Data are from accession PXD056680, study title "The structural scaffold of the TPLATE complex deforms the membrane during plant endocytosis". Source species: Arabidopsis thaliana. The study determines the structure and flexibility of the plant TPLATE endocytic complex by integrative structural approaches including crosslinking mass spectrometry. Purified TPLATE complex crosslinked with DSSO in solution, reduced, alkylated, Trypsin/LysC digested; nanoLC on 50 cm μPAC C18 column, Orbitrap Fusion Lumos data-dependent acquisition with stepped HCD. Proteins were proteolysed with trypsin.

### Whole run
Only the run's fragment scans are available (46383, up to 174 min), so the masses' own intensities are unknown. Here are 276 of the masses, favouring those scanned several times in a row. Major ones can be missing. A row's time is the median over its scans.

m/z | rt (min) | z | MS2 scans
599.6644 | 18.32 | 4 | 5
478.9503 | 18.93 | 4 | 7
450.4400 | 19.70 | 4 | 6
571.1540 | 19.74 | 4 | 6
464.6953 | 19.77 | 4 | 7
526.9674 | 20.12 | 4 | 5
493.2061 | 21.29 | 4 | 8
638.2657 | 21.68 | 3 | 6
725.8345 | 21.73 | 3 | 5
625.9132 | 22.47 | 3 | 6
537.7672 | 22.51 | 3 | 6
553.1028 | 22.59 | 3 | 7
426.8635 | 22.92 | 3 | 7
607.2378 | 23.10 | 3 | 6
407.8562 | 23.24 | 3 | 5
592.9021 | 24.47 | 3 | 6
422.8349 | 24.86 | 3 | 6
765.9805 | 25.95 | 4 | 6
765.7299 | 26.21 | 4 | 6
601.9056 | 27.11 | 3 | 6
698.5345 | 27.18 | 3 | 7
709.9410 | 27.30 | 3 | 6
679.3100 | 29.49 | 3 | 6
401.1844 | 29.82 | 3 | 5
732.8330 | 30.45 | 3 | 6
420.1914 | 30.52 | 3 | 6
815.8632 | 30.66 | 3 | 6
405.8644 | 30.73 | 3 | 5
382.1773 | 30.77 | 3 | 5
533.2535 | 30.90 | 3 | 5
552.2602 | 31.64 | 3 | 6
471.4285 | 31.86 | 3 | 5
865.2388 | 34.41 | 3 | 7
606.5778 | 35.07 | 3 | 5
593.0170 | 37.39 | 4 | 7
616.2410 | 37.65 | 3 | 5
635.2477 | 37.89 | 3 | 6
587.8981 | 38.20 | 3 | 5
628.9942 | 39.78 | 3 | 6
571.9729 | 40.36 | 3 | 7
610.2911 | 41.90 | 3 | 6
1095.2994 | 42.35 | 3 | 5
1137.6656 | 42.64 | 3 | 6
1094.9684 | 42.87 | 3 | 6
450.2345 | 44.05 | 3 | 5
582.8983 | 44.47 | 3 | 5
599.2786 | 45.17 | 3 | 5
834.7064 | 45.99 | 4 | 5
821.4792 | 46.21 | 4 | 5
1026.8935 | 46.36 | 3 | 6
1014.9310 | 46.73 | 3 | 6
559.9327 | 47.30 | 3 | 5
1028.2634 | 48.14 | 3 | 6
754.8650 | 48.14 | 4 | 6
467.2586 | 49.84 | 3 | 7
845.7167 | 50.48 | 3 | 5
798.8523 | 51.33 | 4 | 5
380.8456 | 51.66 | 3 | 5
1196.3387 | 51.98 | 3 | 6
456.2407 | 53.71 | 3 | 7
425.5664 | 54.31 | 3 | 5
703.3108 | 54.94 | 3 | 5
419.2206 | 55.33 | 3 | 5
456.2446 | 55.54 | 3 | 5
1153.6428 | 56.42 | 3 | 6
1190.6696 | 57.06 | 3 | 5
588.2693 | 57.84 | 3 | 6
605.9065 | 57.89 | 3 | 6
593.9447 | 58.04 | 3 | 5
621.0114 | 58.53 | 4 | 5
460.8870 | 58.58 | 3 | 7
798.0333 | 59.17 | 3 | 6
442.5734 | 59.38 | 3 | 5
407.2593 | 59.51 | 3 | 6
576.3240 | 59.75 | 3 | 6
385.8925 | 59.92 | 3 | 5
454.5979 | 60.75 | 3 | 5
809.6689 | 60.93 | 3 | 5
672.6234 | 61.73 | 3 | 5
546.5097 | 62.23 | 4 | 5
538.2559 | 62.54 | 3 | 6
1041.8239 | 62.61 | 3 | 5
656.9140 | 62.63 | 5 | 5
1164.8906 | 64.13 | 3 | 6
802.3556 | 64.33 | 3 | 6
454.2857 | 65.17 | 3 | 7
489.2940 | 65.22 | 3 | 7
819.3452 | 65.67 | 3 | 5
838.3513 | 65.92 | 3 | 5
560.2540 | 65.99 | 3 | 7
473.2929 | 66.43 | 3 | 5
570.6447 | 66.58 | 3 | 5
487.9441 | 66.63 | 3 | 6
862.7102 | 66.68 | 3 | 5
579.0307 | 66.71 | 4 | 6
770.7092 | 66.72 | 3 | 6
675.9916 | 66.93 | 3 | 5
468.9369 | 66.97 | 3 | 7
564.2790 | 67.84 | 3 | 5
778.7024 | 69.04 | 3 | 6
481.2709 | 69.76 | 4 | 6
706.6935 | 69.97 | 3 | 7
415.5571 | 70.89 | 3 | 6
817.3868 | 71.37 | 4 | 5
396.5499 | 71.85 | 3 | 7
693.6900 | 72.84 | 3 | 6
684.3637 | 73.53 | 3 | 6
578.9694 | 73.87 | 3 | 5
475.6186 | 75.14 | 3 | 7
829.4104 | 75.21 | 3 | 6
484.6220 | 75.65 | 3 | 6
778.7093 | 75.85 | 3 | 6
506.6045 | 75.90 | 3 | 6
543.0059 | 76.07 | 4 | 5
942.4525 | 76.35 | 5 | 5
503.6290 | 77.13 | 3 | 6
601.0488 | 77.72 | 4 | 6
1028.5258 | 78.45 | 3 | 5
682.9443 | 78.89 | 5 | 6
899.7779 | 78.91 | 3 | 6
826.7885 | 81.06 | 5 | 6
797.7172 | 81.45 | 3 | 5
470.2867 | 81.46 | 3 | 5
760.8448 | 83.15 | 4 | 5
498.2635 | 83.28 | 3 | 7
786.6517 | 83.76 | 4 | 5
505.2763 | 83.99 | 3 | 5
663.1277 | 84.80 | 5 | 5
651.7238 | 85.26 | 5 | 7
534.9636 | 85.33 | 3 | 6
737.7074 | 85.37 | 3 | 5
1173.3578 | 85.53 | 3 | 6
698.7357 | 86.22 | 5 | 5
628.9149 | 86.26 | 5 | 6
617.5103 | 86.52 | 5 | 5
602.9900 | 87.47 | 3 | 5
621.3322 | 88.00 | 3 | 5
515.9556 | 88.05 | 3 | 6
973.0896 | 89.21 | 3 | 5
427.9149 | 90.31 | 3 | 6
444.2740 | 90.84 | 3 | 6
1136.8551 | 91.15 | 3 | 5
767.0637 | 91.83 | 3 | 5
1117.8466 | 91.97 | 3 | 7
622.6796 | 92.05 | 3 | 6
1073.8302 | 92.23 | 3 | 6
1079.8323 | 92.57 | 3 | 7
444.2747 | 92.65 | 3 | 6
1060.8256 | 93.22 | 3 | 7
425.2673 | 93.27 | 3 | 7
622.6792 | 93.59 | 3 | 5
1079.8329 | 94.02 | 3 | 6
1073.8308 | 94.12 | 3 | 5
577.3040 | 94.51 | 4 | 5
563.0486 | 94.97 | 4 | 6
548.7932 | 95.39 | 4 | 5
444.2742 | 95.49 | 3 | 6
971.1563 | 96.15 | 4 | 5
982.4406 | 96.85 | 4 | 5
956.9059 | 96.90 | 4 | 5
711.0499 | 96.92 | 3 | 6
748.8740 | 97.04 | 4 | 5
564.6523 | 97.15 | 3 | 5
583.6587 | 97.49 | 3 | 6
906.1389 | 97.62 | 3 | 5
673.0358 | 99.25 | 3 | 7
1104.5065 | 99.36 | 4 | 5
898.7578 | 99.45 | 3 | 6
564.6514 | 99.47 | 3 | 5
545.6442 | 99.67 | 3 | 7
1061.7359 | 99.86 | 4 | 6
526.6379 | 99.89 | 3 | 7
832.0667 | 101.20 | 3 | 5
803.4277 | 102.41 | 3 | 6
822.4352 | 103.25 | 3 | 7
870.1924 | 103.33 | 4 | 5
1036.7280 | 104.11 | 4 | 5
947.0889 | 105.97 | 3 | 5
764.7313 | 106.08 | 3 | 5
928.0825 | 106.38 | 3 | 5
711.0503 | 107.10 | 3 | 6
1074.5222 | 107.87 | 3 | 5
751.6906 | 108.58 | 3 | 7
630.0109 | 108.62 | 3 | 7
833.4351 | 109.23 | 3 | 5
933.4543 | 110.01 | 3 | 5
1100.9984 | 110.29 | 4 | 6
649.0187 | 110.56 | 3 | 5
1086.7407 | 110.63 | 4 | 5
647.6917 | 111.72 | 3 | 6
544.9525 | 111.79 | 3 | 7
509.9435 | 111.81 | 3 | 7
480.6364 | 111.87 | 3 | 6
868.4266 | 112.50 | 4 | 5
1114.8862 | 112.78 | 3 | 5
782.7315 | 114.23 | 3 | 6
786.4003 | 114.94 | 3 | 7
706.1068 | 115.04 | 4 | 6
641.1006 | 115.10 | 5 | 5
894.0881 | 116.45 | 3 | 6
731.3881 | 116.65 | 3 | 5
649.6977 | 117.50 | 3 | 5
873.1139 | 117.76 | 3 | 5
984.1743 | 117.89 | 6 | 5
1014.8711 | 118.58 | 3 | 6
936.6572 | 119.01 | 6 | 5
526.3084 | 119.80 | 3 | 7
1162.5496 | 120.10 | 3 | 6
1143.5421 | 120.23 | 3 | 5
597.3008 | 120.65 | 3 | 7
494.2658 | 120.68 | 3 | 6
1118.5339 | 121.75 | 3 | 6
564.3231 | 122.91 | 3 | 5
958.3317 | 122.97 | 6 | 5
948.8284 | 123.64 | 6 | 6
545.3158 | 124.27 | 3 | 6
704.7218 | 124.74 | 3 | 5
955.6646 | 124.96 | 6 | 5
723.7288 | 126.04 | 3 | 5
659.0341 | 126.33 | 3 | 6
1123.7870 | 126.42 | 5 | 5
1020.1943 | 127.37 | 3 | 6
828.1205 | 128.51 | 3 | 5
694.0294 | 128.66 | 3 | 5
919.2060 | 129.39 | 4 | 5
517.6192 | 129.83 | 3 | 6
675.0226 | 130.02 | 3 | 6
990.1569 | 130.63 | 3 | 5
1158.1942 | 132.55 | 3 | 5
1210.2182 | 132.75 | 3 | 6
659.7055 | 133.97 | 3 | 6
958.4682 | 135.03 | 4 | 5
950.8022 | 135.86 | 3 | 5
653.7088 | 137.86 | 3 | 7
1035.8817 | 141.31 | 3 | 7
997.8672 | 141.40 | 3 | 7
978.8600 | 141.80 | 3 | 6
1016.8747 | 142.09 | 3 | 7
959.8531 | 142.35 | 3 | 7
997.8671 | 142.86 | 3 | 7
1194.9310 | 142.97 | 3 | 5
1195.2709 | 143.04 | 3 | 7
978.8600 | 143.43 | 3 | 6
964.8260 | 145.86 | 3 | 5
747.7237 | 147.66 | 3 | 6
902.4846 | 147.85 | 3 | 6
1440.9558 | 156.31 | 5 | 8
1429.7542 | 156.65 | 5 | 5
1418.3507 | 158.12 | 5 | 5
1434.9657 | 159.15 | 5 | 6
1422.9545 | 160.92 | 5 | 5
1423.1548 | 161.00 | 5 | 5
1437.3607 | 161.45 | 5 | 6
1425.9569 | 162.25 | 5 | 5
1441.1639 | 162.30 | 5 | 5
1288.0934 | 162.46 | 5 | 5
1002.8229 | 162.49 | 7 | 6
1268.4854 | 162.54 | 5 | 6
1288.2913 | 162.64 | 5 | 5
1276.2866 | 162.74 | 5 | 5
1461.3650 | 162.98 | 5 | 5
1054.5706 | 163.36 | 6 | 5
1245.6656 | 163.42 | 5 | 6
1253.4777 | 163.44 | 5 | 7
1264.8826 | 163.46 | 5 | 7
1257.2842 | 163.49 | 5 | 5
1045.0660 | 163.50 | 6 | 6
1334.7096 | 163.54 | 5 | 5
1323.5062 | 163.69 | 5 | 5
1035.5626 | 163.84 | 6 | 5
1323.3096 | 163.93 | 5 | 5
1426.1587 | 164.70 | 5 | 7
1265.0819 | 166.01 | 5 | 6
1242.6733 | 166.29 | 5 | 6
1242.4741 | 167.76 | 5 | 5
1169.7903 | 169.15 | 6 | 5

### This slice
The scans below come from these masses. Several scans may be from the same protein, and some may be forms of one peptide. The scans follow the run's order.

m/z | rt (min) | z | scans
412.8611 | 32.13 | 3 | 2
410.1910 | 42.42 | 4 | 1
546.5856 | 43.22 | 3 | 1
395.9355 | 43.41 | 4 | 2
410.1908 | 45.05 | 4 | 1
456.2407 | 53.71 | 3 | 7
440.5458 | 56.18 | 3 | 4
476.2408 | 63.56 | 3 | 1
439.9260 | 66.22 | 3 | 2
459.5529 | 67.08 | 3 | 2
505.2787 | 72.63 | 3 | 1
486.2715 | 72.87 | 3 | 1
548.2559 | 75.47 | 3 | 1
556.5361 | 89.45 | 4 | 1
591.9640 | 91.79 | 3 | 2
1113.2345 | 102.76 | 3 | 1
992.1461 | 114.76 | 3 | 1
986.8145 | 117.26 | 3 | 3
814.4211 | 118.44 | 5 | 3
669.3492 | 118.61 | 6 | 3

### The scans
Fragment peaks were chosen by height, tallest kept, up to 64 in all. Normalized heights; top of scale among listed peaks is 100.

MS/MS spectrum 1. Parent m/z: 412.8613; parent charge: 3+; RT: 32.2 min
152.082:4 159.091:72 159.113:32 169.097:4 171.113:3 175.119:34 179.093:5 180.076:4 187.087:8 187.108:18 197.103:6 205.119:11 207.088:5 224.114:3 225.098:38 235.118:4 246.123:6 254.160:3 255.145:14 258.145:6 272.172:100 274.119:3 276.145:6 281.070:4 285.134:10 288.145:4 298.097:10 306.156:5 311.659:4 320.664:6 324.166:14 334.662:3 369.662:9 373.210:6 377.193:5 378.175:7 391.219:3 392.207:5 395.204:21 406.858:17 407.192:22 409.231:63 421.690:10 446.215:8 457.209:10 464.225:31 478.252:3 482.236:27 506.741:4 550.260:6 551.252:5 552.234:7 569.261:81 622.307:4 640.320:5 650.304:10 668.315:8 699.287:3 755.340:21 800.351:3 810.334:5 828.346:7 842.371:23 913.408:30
Peak identities: 175.119 y1 +R, 272.172 y2 +P, 409.231 y3 +H, 205.119 y3++, 569.261 y4 +C(cam), 285.134 y4++, 755.340 y5 +W, 378.175 y5++, 842.371 y6 +S, 421.690 y6++, 913.408 y7 +A, 457.209 y7++, 506.741 y8++ +V, 550.260 y9++ +S, 225.098 b2 +HS, 324.166 b3 +V, 395.204 b4 +A, 482.236 b5 +S, 668.315 b6 +W, 334.662 b6++, 828.346 b7 +C(cam), 254.160 y2-H2O, 255.145 y2-NH3, 391.219 y3-H2O, 392.207 y3-NH3, 551.252 y4-H2O, 552.234 y4-NH3, 369.662 y5-NH3++, 207.088 b2-H2O, 306.156 b3-H2O, 377.193 b4-H2O, 464.225 b5-H2O, 650.304 b6-H2O, 810.334 b7-H2O, 197.103 a2, 640.320 a6, 800.351 a7, 406.858 parent-H2O+++, 159.113 internal SV-CO, 169.097 internal SV-H2O, 171.113 internal VA, 187.108 internal SV, 235.118 internal HP, 246.123 internal SW-CO, 258.145 internal SVA, 274.119 internal SW, 298.097 internal C(cam)H, 159.091 imm. W, 407.192 parent-H2O+++ iso1
Rank 1: HSVASWC(cam)HPR, confident, 99%

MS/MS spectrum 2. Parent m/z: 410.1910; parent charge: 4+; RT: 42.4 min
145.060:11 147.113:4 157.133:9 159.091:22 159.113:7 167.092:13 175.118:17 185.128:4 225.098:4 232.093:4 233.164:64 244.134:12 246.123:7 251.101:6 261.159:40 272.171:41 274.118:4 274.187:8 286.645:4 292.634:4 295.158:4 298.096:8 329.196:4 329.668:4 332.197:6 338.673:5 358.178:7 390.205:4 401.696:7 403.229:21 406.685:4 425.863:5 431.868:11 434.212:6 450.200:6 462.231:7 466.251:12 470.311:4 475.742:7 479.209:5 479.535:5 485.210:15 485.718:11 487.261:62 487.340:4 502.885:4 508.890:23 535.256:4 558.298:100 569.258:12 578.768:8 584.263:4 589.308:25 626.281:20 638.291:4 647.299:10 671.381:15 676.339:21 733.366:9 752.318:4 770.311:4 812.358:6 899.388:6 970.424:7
Relative to scan 1, this peptide measures about 401.17 Da heavier. The peaks in common include that scan's y1 and y2. Moved by the same mass, divided by the ion's charge: scan 1's y4 to 970.424 (y7 here), y4++ to 485.718 (y7++ here), y5++ to 578.768 (y9++ here).
Peak identities: 175.118 y1 +R, 272.171 y2 +P, 466.251 y3 +H(cam), 626.281 y4 +C(cam), 812.358 y5 +W, 406.685 y5++, 899.388 y6 +S, 450.200 y6++, 970.424 y7 +A, 485.718 y7++, 535.256 y8++ +V, 578.768 y9++ +S, 647.299 y10++ +H, 431.868 y10+++, 485.210 y11+++ +C(cam), 508.890 y12+++ +A, 185.128 b2 +LA, 638.291 y10-H2O++, 157.133 a2, 159.091 imm. W
Rank 1: LAC(cam)HSVASWC(cam)H(cam)PR, leaning, 75% or none of these, doubtful, 25%

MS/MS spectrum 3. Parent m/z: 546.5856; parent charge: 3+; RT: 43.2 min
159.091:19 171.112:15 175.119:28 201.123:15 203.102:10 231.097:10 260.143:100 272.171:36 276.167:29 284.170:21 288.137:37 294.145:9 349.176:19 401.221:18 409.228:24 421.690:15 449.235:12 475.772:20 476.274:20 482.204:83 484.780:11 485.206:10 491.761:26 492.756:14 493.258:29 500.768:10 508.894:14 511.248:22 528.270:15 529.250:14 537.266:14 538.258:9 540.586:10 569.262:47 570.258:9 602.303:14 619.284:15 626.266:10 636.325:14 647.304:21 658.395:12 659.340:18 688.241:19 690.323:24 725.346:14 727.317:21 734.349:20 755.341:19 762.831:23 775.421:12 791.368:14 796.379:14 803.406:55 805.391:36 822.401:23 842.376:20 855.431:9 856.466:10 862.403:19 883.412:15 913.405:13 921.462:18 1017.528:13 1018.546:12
Relative to scan 1, this peptide measures about 401.17 Da heavier. Shared peaks include scan 1's y1, y2, y3, y4, y5, y6, y6++ and y7. Shifted by that mass: that scan's b2 to 626.266 (b5 here), b3 to 725.346 (b6 here), b4 to 796.379 (b7 here), b5 to 883.412 (b8 here).
Peak identities: 175.119 y1 +R, 272.171 y2 +P, 409.228 y3 +H, 569.262 y4 +C(cam), 755.341 y5 +W, 842.376 y6 +S, 421.690 y6++, 913.405 y7 +A, 647.304 y10++ +H(cam)SV, 727.317 y11++ +C(cam), 762.831 y12++ +A, 508.894 y12+++, 626.266 b5, 725.346 b6 +V, 796.379 b7 +A, 883.412 b8 +S, 540.586 parent-H2O+++, 159.091 imm. W
Rank 1: LAC(cam)H(cam)SVASWC(cam)HPR, leaning, 75% or none of these, doubtful, 25%

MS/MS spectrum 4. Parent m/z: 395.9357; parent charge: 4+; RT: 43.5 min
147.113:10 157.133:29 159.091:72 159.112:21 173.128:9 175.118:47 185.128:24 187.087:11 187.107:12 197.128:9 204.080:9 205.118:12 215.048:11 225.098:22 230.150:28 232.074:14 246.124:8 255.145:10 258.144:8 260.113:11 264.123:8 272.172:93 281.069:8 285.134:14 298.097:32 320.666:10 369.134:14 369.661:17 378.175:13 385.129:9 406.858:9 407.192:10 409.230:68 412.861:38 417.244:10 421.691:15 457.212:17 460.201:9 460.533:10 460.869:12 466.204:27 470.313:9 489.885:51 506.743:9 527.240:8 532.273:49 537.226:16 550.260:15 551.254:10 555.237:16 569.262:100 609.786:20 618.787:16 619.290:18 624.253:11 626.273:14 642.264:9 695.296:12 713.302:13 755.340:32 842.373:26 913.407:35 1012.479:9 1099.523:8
Against scan 1, this peptide measures about 344.15 Da heavier. Shared peaks include that scan's y4, y5, y5++, y6, y6++, y7, y7++ and y9++. Moved by the same mass, divided by the ion's charge: scan 1's b6 to 1012.479 (b9 here), b6++ to 506.743 (b9++ here).
Peak identities: 175.118 y1 +R, 272.172 y2 +P, 409.230 y3 +H, 205.118 y3++, 569.262 y4 +C(cam), 755.340 y5 +W, 378.175 y5++, 842.373 y6 +S, 421.691 y6++, 913.407 y7 +A, 457.212 y7++, 1099.523 y9 +SV, 550.260 y9++, 618.787 y10++ +H, 412.861 y10+++, 466.204 y11+++ +C(cam), 489.885 y12+++ +A, 185.128 b2 +LA, 1012.479 b9, 506.743 b9++, 255.145 y2-NH3, 551.254 y4-H2O, 369.661 y5-NH3++, 609.786 y10-H2O++, 157.133 a2, 159.112 internal SV-CO, 187.107 internal SV, 204.080 internal AC(cam)-CO, 225.098 internal HS, 232.074 internal AC(cam), 258.144 internal SVA, 298.097 internal C(cam)H, 369.134 internal AC(cam)H, 385.129 internal C(cam)HS, 159.091 imm. W, 619.290 y10++ iso1
Rank 1: LAC(cam)HSVASWC(cam)HPR, confident, 99%

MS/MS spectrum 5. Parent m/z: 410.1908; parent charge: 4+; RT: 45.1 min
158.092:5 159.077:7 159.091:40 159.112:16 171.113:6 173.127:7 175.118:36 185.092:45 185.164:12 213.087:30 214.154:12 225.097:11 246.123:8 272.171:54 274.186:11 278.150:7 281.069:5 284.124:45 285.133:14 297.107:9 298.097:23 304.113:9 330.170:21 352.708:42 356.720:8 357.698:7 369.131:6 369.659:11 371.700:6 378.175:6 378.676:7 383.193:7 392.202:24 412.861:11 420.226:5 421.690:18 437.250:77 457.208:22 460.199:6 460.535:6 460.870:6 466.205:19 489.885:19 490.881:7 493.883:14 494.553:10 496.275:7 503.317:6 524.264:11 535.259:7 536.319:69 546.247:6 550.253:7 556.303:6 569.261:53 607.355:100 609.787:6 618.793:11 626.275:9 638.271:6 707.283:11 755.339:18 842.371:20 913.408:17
Relative to scan 4, the neutral mass is about 57.02 Da heavier. Shared peaks include scan 4's y6++, y7, y7++, y9++, y10++, y10+++, y11+++ and y12+++.
Peak identities: 175.118 y1 +R, 272.171 y2 +P, 569.261 y4 +C(cam)H, 285.133 y4++, 755.339 y5 +W, 378.175 y5++, 842.371 y6 +S, 421.690 y6++, 913.408 y7 +A, 457.208 y7++, 550.253 y9++ +SV, 618.793 y10++ +H, 412.861 y10+++, 466.205 y11+++ +C(cam), 489.885 y12+++ +A, 171.113 b1 +(cam)-L, 626.275 b5, 158.092 y1-NH3, 392.202 y3-NH3, 369.659 y5-NH3++, 609.787 y10-H2O++, 214.154 a2, 369.131 internal AC(cam)H, 159.091 imm. W
Rank 1: (cam)-LAC(cam)HSVASWC(cam)HPR, leaning, 75% or LAC(cam)H(cam)SVASWC(cam)HPR, doubtful, 10%

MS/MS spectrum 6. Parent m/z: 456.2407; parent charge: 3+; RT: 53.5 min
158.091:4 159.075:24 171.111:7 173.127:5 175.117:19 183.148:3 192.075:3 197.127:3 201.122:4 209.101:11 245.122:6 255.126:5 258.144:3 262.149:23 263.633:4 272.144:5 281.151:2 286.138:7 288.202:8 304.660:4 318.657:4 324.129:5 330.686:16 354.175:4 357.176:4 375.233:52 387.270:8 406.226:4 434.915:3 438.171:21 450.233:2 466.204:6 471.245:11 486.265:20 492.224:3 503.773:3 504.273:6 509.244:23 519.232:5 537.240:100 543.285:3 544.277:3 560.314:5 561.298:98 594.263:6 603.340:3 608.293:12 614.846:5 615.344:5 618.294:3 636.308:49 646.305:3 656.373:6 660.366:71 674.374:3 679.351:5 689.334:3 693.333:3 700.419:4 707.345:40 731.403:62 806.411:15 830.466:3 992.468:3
Peak identities: 175.117 y1 +R, 262.149 y2 +S, 375.233 y3 +L, 561.298 y4 +E(cam), 281.151 y4++, 660.366 y5 +V, 330.686 y5++, 731.403 y6 +A, 830.466 y7 +V, 209.101 b2 +AH, 324.129 b3 +D, 438.171 b5 +GG, 537.240 b6 +V, 636.308 b7 +V, 318.657 b7++, 707.345 b8 +A, 354.175 b8++, 806.411 b9 +V, 992.468 b10 +E(cam), 158.091 y1-NH3, 245.122 y2-NH3, 543.285 y4-H2O, 544.277 y4-NH3, 272.144 y4-H2O++, 519.232 b6-H2O, 618.294 b7-H2O, 689.334 b8-H2O, 509.244 a6, 679.351 a8, 450.233 parent-H2O+++, 171.111 internal VA, 173.127 internal LS-CO, 201.122 internal LS, 258.144 internal VE(cam)-CO, 286.138 internal VE(cam), 357.176 internal AVE(cam)
Rank 1: AHDGGVVAVE(cam)LSR, fairly confident, 90%

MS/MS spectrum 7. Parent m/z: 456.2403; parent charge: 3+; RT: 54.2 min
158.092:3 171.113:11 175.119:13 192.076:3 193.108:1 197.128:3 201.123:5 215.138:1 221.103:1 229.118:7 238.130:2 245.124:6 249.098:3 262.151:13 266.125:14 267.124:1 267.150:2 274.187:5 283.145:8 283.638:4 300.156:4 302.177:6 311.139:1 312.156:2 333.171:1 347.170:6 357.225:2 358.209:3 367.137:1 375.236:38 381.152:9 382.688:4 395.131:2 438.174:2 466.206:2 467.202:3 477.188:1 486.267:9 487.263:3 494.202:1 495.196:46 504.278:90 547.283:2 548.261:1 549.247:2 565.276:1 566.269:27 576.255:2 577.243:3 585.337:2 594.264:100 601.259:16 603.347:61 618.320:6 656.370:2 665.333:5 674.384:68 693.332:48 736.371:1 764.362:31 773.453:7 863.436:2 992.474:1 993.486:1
Peak identities: 175.119 y1 +R, 262.151 y2 +S, 375.236 y3 +L, 504.278 y4 +E, 603.347 y5 +V, 302.177 y5++, 674.384 y6 +A, 773.453 y7 +V, 266.125 b2 +(cam)-AH, 381.152 b3 +D, 438.174 b4 +G, 495.196 b5 +G, 594.264 b6 +V, 693.332 b7 +V, 347.170 b7++, 382.688 b8++ +A, 863.436 b9 +V, 992.474 b10 +E, 158.092 y1-NH3, 245.124 y2-NH3, 357.225 y3-H2O, 358.209 y3-NH3, 486.267 y4-H2O, 585.337 y5-H2O, 656.370 y6-H2O, 477.188 b5-H2O, 576.255 b6-H2O, 238.130 a2, 467.202 a5, 566.269 a6, 665.333 a7, 171.113 internal VA, 201.123 internal LS, 229.118 internal VE, 300.156 internal AVE, 367.137 internal HDGG, 993.486 b10 iso1
Rank 1: (cam)-AHDGGVVAVELSR, tentative, 40% or AH(cam)DGGVVAVELSR, doubtful, 30% or none of these, doubtful, 30%

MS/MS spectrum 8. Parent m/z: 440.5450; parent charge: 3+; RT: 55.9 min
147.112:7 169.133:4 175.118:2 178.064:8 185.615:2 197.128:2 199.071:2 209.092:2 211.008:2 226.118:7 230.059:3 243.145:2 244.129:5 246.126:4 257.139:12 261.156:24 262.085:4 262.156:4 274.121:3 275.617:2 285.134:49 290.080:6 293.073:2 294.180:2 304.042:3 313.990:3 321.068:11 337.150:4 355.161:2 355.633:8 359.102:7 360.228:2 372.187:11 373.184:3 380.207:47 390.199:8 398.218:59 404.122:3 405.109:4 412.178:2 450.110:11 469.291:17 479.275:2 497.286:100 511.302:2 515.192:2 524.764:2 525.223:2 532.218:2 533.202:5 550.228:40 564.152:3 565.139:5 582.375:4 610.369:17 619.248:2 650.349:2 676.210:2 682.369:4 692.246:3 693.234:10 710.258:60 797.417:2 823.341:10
Peak identities: 147.112 y1 +K, 261.156 y2 +N, 390.199 y3 +E, 550.228 y4 +C(cam), 275.617 y4++, 710.258 y5 +C(cam), 355.633 y5++, 823.341 y6 +I, 412.178 y6++, 285.134 b2 +HF, 398.218 b3 +L, 497.286 b4 +V, 610.369 b5 +I, 243.145 y2-H2O, 244.129 y2-NH3, 372.187 y3-H2O, 532.218 y4-H2O, 533.202 y4-NH3, 692.246 y5-H2O, 693.234 y5-NH3, 380.207 b3-H2O, 479.275 b4-H2O, 257.139 a2, 469.291 a4, 582.375 a5, 246.126 internal IC(cam)-CO, 262.085 internal C(cam)E-CO, 274.121 internal IC(cam), 290.080 internal C(cam)E, 293.073 internal C(cam)C(cam)-CO, 321.068 internal C(cam)C(cam), 360.228 internal FLV, 404.122 internal C(cam)EN, 450.110 internal C(cam)C(cam)E, 564.152 internal C(cam)C(cam)EN
Rank 1: HFLVIC(cam)C(cam)ENK, confident, 99%

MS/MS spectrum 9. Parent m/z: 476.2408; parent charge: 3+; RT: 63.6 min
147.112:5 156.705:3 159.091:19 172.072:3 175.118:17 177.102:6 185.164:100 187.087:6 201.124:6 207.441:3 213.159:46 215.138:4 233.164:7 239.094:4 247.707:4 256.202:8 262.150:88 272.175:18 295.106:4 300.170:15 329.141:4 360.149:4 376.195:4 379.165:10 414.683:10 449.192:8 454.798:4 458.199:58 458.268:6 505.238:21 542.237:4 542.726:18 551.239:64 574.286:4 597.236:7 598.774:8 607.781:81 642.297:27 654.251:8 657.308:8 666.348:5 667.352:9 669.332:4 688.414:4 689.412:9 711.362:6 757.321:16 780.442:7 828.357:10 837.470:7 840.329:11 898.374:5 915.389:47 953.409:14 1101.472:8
Peak identities: 175.118 y1 +R, 262.150 y2 +S, 505.238 y5 +GAD, 642.297 y6 +H, 757.321 y7 +D, 379.165 y7++, 828.357 y8 +A, 414.683 y8++, 915.389 y9 +S, 458.199 y9++, 1101.472 y10 +W, 551.239 y10++, 607.781 y11++ +L, 657.308 y12++ +V, 213.159 b2 +LV, 360.149 y3-NH3, 898.374 y9-NH3, 449.192 y9-H2O++, 542.237 y10-H2O++, 542.726 y10-NH3++, 598.774 y11-H2O++, 574.286 b11-H2O++, 185.164 a2, 272.175 internal LW-CO, 300.170 internal LW, 159.091 imm. W
Rank 1: LVLWSADHGADSR, confident, 99%

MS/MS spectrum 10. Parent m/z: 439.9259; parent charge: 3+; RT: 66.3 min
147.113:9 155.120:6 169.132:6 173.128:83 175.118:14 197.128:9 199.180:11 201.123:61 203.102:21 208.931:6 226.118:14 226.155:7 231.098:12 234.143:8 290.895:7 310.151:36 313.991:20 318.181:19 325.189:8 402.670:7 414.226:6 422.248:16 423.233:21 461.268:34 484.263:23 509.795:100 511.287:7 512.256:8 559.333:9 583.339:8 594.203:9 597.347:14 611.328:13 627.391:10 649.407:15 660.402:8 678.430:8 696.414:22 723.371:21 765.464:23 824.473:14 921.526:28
Peak identities: 175.118 y1 +R, 484.263 y4 +ATH, 597.347 y5 +L, 696.414 y6 +V, 824.473 y7 +Q, 921.526 y8 +P, 461.268 y8++, 509.795 y9++ +P, 559.333 y10++ +V, 201.123 b2 +SL, 173.128 a2, 169.132 internal VP-CO, 197.128 internal VP, 226.118 internal PQ, 310.151 internal ATH, 325.189 internal PQV, 423.233 internal LATH
Rank 1: SLVPPQVLATHR, confident, 99%

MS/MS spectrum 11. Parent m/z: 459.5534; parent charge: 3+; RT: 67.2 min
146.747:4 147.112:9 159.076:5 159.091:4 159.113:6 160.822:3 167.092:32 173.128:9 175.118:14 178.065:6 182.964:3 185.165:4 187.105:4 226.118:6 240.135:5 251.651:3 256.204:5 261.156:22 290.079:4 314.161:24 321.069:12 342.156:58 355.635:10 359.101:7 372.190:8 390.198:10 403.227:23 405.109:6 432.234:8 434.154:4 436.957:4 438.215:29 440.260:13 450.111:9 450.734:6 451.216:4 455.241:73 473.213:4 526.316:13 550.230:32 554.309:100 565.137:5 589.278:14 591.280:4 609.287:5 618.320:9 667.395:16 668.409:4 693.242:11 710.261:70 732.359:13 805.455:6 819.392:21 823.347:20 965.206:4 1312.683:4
Peak identities: 147.112 y1 +K, 261.156 y2 +N, 390.198 y3 +E, 550.230 y4 +C(cam), 710.261 y5 +C(cam), 355.635 y5++, 823.347 y6 +I, 342.156 b2 +(cam)-HF, 455.241 b3 +L, 554.309 b4 +V, 667.395 b5 +I, 372.190 y3-H2O, 167.092 a1, 314.161 a2, 526.316 a4, 290.079 internal C(cam)E, 321.069 internal C(cam)C(cam), 434.154 internal IC(cam)C(cam), 450.111 internal C(cam)C(cam)E
Rank 1: (cam)-HFLVIC(cam)C(cam)ENK, tentative, 40% or H(cam)FLVIC(cam)C(cam)ENK, doubtful, 35% or none of these, doubtful, 25%

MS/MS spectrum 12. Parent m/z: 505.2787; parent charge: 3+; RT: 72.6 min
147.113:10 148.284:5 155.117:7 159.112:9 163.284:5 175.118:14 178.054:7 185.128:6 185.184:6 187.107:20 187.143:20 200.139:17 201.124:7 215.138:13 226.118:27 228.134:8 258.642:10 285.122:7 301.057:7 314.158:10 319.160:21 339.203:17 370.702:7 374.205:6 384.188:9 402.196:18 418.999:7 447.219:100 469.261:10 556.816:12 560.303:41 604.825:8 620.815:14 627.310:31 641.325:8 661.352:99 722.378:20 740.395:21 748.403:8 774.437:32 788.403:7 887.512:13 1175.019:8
Peak identities: 147.113 y1 +K, 319.160 y2 +D(cam), 447.219 y4 +GA, 560.303 y5 +I, 661.352 y6 +T, 774.437 y7 +I, 887.512 y8 +L, 556.816 y10++ +PQ, 187.107 b2 +VS, 402.196 b5 +GSA, 627.310 b7 +PQ, 740.395 b8 +L, 226.118 b3-H2O, 384.188 b5-H2O, 722.378 b8-H2O, 159.112 a2, 374.205 a5, 187.143 internal IT-CO, 215.138 internal IT, 339.203 internal PQL
Rank 1: VSGSAPQLITIGAD(cam)K, fairly confident, 90%

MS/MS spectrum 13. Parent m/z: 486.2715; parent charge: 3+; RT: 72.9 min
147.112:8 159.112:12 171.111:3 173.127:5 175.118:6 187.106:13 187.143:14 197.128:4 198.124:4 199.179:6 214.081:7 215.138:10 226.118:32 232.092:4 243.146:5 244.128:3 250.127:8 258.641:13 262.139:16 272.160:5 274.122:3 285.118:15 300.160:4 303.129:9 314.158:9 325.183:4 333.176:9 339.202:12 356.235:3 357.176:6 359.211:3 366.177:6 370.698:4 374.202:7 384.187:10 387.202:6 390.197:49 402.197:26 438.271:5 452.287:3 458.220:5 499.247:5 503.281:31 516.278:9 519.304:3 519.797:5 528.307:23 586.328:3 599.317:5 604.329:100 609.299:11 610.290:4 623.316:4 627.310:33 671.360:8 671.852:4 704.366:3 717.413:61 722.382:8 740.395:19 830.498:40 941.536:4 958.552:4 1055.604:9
Against scan 12, this peptide measures about 57.02 Da lighter. Recurring here: that scan's b2, b5, b7, b8 and y1. Shifted by that mass: that scan's y2 to 262.139, y4 to 390.197, y5 to 503.281, y6 to 604.329, y7 to 717.413.
Peak identities: 147.112 y1 +K, 262.139 y2 +D, 333.176 y3 +A, 390.197 y4 +G, 503.281 y5 +I, 604.329 y6 +T, 717.413 y7 +I, 359.211 y7++, 830.498 y8 +L, 958.552 y9 +Q, 1055.604 y10 +P, 528.307 y10++, 187.106 b2 +VS, 244.128 b3 +G, 402.197 b5 +SA, 499.247 b6 +P, 627.310 b7 +Q, 740.395 b8 +L, 941.536 y9-NH3, 519.304 y10-H2O++, 519.797 y10-NH3++, 226.118 b3-H2O, 384.187 b5-H2O, 609.299 b7-H2O, 610.290 b7-NH3, 722.382 b8-H2O, 159.112 a2, 374.202 a5, 599.317 a7, 171.111 internal IG, 187.143 internal IT-CO, 197.128 internal IT-H2O, 214.081 internal SGS-H2O, 215.138 internal IT, 232.092 internal SGS, 272.160 internal TIG, 303.129 internal SGSA, 339.202 internal PQL, 357.176 internal IGAD, 452.287 internal PQLI
Rank 1: VSGSAPQLITIGADK, confident, 99%

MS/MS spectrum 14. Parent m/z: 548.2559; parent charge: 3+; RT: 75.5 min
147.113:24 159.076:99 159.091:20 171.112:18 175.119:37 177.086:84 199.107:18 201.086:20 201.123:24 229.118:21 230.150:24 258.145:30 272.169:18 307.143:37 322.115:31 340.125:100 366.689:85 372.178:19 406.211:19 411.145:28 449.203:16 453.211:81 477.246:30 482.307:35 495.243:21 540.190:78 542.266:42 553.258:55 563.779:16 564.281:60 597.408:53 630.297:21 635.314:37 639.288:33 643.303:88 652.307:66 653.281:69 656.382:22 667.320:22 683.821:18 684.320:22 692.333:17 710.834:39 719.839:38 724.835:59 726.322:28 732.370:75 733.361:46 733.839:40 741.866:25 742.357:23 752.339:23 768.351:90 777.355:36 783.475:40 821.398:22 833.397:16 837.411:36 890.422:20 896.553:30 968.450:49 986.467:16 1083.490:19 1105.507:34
Peak identities: 177.086 y2 +SA, 340.125 b3 +DSH, 453.211 b4 +I, 639.288 b5 +W, 726.322 b6 +S, 968.450 b8 +IE, 1105.507 b9 +H, 553.258 b9++, 652.307 b11++ +PT, 733.839 b12++ +Y, 777.355 b13++ +S, 159.076 y2-H2O, 986.467 y9-H2O, 322.115 b3-H2O, 821.398 b7-H2O, 643.303 b11-H2O++, 724.835 b12-H2O++, 768.351 b13-H2O++, 171.112 internal PT-CO, 199.107 internal PT, 201.123 internal SI, 449.203 internal PTYS, 477.246 internal IEHP, 159.091 imm. W
Rank 1: DSHIWSIEHPTYSA, confident, 99%

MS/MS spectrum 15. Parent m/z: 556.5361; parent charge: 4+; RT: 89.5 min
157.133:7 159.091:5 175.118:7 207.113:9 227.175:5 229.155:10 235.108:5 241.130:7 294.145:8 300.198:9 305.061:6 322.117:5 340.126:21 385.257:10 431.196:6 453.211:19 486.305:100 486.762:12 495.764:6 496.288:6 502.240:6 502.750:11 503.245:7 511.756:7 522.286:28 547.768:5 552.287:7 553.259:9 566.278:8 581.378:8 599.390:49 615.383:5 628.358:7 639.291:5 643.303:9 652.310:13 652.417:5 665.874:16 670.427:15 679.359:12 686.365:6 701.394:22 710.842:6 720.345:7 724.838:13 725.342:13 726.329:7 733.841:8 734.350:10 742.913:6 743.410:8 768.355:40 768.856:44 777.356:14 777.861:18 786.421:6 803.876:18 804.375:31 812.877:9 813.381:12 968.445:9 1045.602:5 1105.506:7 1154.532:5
Relative to scan 14, the neutral mass is about 580.37 Da heavier. Shared peaks include scan 14's b5, b6, b8, b9, b9++, b11++, b12++ and b13++.
Peak identities: 229.155 y2 +PL, 385.257 y3 +R, 486.305 y4 +T, 599.390 y5 +L, 300.198 y5++, 670.427 y6 +A, 340.126 b3 +DSH, 453.211 b4 +I, 639.291 b5 +W, 726.329 b6 +S, 968.445 b8 +IE, 1105.506 b9 +H, 553.259 b9++, 652.310 b11++ +PT, 733.841 b12++ +Y, 777.356 b13++ +S, 812.877 b14++ +A, 581.378 y5-H2O, 652.417 y6-H2O, 322.117 b3-H2O, 643.303 b11-H2O++, 724.838 b12-H2O++, 768.355 b13-H2O++, 803.876 b14-H2O++, 159.091 imm. W, 725.342 b12-H2O++ iso1, 768.856 b13-H2O++ iso1, 777.861 b13++ iso1, 804.375 b14-H2O++ iso1, 813.381 b14++ iso1
Rank 1: DSHIWSIEHPTYSALTRPL, confident, 99%

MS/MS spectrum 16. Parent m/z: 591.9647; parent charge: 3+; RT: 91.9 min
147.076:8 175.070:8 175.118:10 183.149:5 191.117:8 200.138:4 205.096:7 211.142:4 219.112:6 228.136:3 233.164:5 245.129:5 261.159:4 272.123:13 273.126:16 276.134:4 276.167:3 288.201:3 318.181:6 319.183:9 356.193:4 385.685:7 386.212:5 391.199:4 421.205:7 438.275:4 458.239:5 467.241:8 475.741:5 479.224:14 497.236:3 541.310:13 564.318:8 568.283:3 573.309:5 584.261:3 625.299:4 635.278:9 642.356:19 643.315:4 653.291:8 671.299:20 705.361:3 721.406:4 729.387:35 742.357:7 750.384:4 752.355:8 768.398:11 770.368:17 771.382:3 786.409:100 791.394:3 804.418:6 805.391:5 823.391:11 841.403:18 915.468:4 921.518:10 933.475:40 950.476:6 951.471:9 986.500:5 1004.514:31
Peak identities: 175.118 y1 +R, 288.201 y2 +I, 541.310 y5 +D(-h2o)GV, 642.356 y6 +T, 729.387 y7 +S, 786.409 y8 +G, 933.475 y9 +F, 467.241 y9++, 1004.514 y10 +A, 175.070 b2 +SS, 671.299 b8, 770.368 b9 +V, 841.403 b10 +A, 356.193 y7-H2O++, 768.398 y8-H2O, 915.468 y9-H2O, 458.239 y9-H2O++, 986.500 y10-H2O, 653.291 b8-H2O, 752.355 b9-H2O, 823.391 b10-H2O, 147.076 a2, 183.149 internal PL-CO, 191.117 internal AF-CO, 205.096 internal FG, 211.142 internal PL, 219.112 internal AF, 276.134 internal AFG, 318.181 internal VAF
Rank 1: SSGGDGPLVAFGSTD(-h2o)GVIR, fairly confident, 85% or none of these, doubtful, 15%

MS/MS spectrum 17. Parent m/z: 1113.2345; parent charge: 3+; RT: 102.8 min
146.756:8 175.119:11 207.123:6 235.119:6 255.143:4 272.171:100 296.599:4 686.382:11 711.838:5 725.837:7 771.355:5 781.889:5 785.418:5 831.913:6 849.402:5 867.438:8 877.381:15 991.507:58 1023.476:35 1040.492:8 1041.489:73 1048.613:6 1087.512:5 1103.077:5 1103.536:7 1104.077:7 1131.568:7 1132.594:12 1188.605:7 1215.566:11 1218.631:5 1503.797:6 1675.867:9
Peak identities: 175.119 y1 +R, 272.171 y2 +P, 849.402 y7, 1132.594 y10 +GII, 1503.797 y14, 1675.867 y16 +AT, 877.381 b7, 1087.512 b9 +PL, 1215.566 b10 +Q, 781.889 b13++ +PHL, 1131.568 b21++, 255.143 y2-NH3, 207.123 internal HP-CO, 235.119 internal HP
Rank 1: VYC(cam)M(ox)VAHPLQPHLVATGTNVGIIVSEFDPR picked at isotope +1, fairly confident, 85% or none of these, doubtful, 15%

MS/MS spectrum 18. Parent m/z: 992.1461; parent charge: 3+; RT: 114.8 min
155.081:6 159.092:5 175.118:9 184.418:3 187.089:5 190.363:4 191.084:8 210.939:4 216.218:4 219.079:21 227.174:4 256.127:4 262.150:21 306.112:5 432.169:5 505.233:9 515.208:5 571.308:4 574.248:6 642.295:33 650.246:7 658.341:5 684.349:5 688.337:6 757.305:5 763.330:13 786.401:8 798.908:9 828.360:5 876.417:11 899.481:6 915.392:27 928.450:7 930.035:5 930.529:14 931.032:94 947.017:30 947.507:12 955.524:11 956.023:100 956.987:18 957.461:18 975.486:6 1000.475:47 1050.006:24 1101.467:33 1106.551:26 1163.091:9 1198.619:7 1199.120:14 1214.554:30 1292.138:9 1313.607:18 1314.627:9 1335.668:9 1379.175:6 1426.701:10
Compared with scan 9, this peptide measures about 1547.72 Da heavier. The peaks in common include scan 9's y1, y2, y5, y6, y8, y9 and y10.
Peak identities: 175.118 y1 +R, 262.150 y2 +S, 505.233 y5 +GAD, 642.295 y6 +H, 828.360 y8 +AD, 915.392 y9 +S, 1101.467 y10 +W, 1214.554 y11 +L, 1313.607 y12 +V, 1426.701 y13 +L, 798.908 y15++ +GL, 928.450 y18++ +GSD, 1000.475 y20++ +SG, 1050.006 y21++ +V, 1106.551 y22++ +L, 1163.091 y23++ +L, 1198.619 y24++ +A, 219.079 b2 +M(ox)A, 306.112 b3 +S, 650.246 b7, 763.330 b8 +L, 876.417 b9 +L, 975.486 b10 +V, 155.081 b2-CH4SO, 515.208 b6-CH4SO, 957.461 b10-H2O, 191.084 a2, 227.174 internal LL, 159.092 imm. W, 1199.120 y24++ iso1
Rank 1: M(ox)ASSGEALLVSGGSDGLLVLWSADHGADSR, confident, 99%

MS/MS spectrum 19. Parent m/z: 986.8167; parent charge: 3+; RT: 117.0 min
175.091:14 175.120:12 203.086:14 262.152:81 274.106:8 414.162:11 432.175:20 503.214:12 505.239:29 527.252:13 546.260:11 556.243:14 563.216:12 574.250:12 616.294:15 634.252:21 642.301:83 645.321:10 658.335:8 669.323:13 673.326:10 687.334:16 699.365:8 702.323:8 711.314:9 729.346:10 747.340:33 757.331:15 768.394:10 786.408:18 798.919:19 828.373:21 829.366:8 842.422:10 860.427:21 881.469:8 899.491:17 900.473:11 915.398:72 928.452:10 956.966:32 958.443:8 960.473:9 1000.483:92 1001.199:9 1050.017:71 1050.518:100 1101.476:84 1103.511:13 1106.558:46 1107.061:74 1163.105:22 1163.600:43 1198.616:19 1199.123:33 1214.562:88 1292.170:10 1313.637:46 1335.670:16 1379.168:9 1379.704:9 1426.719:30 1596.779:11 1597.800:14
Against scan 18, the neutral mass is about 15.99 Da lighter. Shared peaks include scan 18's y13, y15++, y18++, y20++, y21++, y22++, y23++ and y24++. Shifted by that mass: that scan's b2 to 203.086, b7 to 634.252, b8 to 747.340, b9 to 860.427.
Peak identities: 175.120 y1 +R, 262.152 y2 +S, 505.239 y5 +GAD, 642.301 y6 +H, 757.331 y7 +D, 828.373 y8 +A, 915.398 y9 +S, 1101.476 y10 +W, 1214.562 y11 +L, 1313.637 y12 +V, 1426.719 y13 +L, 798.919 y15++ +GL, 928.452 y18++ +GSD, 956.966 y19++ +G, 1000.483 y20++ +S, 1050.017 y21++ +V, 1106.558 y22++ +L, 1163.105 y23++ +L, 1198.616 y24++ +A, 203.086 b2 +MA, 563.216 b6, 634.252 b7 +A, 747.340 b8 +L, 860.427 b9 +L, 842.422 b9-H2O, 175.091 a2, 274.106 internal SGE, 1050.518 y21++ iso1, 1107.061 y22++ iso1, 1163.600 y23++ iso1, 1199.123 y24++ iso1
Rank 1: MASSGEALLVSGGSDGLLVLWSADHGADSR, confident, 99%

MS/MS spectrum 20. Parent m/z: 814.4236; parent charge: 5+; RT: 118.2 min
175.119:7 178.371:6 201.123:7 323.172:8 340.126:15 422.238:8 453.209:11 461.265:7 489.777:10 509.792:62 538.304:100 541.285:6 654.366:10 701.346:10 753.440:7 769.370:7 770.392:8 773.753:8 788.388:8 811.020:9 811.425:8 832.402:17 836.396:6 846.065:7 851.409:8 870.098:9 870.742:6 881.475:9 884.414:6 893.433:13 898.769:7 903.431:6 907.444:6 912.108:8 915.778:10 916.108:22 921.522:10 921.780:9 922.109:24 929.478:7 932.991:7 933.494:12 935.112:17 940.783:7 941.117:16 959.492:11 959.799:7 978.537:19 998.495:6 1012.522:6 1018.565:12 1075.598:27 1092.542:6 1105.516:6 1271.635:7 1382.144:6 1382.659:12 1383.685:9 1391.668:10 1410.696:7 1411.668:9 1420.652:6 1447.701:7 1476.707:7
Peak identities: 175.119 y1 +R, 541.285 y4 +ATH(cam), 654.366 y5 +L, 753.440 y6 +V, 978.537 y8 +PQ, 489.777 y8++, 1075.598 y9 +P, 538.304 y9++, 340.126 b3 +DSH, 453.209 b4 +I, 1105.516 b9, 898.769 b23+++, 1447.701 b25++ +SL, 998.495 b26+++ +V, 1382.144 b24-H2O++, 1382.659 b24-NH3++, 811.020 parent-NH3^5, 323.172 internal PPQ, 422.238 internal VPPQ
Rank 1: DSHIWSIEHPTYSALTRPLC(cam)ELSSLVPPQVLATH(cam)R, tentative, 40% or none of these, tentative, 60%

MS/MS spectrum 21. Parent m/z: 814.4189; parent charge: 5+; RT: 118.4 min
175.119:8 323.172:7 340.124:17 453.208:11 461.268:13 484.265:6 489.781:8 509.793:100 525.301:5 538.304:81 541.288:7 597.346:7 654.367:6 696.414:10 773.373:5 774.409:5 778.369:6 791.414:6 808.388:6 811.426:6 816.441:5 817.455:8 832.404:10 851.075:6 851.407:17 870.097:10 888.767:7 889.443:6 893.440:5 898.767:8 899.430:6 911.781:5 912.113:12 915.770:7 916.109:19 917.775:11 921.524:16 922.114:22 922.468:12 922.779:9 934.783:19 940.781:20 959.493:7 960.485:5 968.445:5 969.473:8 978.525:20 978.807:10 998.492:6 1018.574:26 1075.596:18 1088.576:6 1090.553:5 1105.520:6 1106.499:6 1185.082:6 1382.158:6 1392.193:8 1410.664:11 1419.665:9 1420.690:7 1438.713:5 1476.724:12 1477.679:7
Peak identities: 175.119 y1 +R, 484.265 y4 +ATH, 597.346 y5 +L, 696.414 y6 +V, 921.524 y8 +PQ, 461.268 y8++, 1018.574 y9 +P, 509.793 y9++, 791.414 y34^5, 340.124 b3 +DSH, 453.208 b4 +I, 968.445 b8, 851.075 b21+++, 888.767 b22+++ +L, 917.775 b23+++ +S, 1410.664 b24-H2O++, 323.172 internal PPQ, 851.407 b21+++ iso1
Rank 1: DSHIWSIEH(cam)PTYSALTRPLC(cam)ELSSLVPPQVLATHR, doubtful, 25% or DSHIWSIEHPTYSALTRPLC(cam)E(cam)LSSLVPPQVLATHR, doubtful, 10% or none of these, leaning, 65%

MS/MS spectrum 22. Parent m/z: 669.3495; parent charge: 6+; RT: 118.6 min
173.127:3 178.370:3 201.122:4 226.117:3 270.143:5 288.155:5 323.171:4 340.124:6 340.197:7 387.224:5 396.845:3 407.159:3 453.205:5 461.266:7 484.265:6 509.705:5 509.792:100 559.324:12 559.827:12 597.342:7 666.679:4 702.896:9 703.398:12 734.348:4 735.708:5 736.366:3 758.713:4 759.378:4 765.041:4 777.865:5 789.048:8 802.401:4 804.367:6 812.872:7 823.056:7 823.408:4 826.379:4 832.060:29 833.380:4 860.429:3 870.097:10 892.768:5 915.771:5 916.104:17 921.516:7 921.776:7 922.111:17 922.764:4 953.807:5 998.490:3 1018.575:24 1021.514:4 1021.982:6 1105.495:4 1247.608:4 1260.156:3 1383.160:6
Against scan 15, the neutral mass is about 1787.94 Da heavier. Shared peaks include scan 15's b3, b4, b9 and b14++.
Peak identities: 484.265 y4, 597.342 y5 +L, 921.516 y8 +PQV, 461.266 y8++, 1018.575 y9 +P, 509.792 y9++, 340.197 y9+++, 559.324 y10++ +V, 702.896 y13++ +SSL, 340.124 b3 +DSH, 453.205 b4 +I, 1105.495 b9, 812.872 b14++, 735.708 b19+++, 789.048 b20+++ +C(cam), 1247.608 b21++ +E, 832.060 b21+++, 998.490 b26+++, 173.127 internal SI-CO, 201.122 internal SI, 226.117 internal PQ, 270.143 internal LSS-H2O, 288.155 internal LSS, 323.171 internal PPQ, 387.224 internal SSLV, 559.827 y10++ iso1, 703.398 y13++ iso1
Rank 1: DSHIWSIEHPTYSALTRPLC(cam)ELSSLVPPQVLATHR, fairly confident, 90%

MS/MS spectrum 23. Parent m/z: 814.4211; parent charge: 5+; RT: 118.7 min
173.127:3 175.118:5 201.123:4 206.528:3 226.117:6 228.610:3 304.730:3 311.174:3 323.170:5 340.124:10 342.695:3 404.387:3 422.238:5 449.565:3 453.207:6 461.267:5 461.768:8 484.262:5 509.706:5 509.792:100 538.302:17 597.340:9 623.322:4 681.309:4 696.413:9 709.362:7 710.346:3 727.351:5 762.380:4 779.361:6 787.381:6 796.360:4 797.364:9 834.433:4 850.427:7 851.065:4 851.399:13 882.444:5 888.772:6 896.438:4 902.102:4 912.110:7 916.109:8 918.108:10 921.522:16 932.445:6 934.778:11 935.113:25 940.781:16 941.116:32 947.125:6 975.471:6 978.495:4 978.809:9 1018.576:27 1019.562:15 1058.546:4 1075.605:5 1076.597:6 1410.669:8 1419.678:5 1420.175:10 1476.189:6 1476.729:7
Peak identities: 175.118 y1 +R, 484.262 y4 +ATH, 597.340 y5 +L, 696.413 y6 +V, 921.522 y8 +PQ, 461.267 y8++, 1018.576 y9 +P, 509.792 y9++, 340.124 b3 +DSH, 453.207 b4 +I, 851.065 b21+++, 888.772 b22+++ +L, 1419.678 b24++ +SS, 1410.669 b24-H2O++, 323.170 internal PPQ, 422.238 internal VPPQ, 1420.175 b24++ iso1
Rank 1: DSHIWSIEH(cam)PTYSALTRPLC(cam)ELSSLVPPQVLATHR, doubtful, 25% or DSHIWSIE(cam)HPTYSALTRPLC(cam)ELSSLVPPQVLATHR, doubtful, 5% or DSHIWSIEHPTYSALTRPLC(cam)E(cam)LSSLVPPQVLATHR, doubtful, 5% or none of these, leaning, 65%

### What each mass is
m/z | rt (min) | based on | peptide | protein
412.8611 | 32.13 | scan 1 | HSVASWC(cam)HPR | TWD40-2
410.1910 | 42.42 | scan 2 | LAC(cam)HSVASWC(cam)H(cam)PR (uncertain) | TWD40-2, if the peptide is right
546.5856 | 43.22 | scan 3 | LAC(cam)H(cam)SVASWC(cam)HPR (uncertain) | TWD40-2, if the peptide is right
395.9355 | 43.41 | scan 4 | LAC(cam)HSVASWC(cam)HPR | TWD40-2
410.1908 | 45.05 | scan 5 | (cam)-LAC(cam)HSVASWC(cam)HPR (site uncertain) | TWD40-2
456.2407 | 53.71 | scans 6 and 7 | AHDGGVVAVE(cam)LSR | TWD40-2
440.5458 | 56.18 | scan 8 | HFLVIC(cam)C(cam)ENK | TWD40-2
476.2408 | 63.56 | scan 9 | LVLWSADHGADSR | TWD40-2
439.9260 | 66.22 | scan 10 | SLVPPQVLATHR | TWD40-2
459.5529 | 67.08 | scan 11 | (cam)-HFLVIC(cam)C(cam)ENK (only a guess) | TWD40-2, if the peptide is right
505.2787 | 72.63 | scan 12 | VSGSAPQLITIGAD(cam)K | TWD40-2
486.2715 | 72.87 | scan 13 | VSGSAPQLITIGADK | TWD40-2
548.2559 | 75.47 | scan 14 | DSHIWSIEHPTYSA | TWD40-2
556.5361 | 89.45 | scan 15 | DSHIWSIEHPTYSALTRPL | TWD40-2
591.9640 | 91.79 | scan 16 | SSGGDGPLVAFGSTD(-h2o)GVIR | TWD40-2
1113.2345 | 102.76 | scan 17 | VYC(cam)M(ox)VAHPLQPHLVATGTNVGIIVSEFDPR picked at isotope +1 | TWD40-2
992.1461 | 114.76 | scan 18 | M(ox)ASSGEALLVSGGSDGLLVLWSADHGADSR | TWD40-2
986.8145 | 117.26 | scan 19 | MASSGEALLVSGGSDGLLVLWSADHGADSR | TWD40-2
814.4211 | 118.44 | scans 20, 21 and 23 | DSHIWSIEHPTYSALTRPLC(cam)ELSSLVPPQVLATH(cam)R (only a guess) | TWD40-2, if the peptide is right
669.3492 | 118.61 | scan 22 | DSHIWSIEHPTYSALTRPLC(cam)ELSSLVPPQVLATHR | TWD40-2

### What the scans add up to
- Scans 1, 4, 5, 6, 8, 9, 10, 12, 13, 14, 15, 16, 17, 18, 19 and 22: 13 peptides of Transducin/WD40 repeat-like superfamily protein (TWD40-2, F4KIH8). These scans cover residues 134-143, 176-194, 222-251, 261-288, 310-322, 334-368 and 372-401 of its 1377 residues. Scans 2, 3, 7, 11, 20, 21 and 23 may belong here too.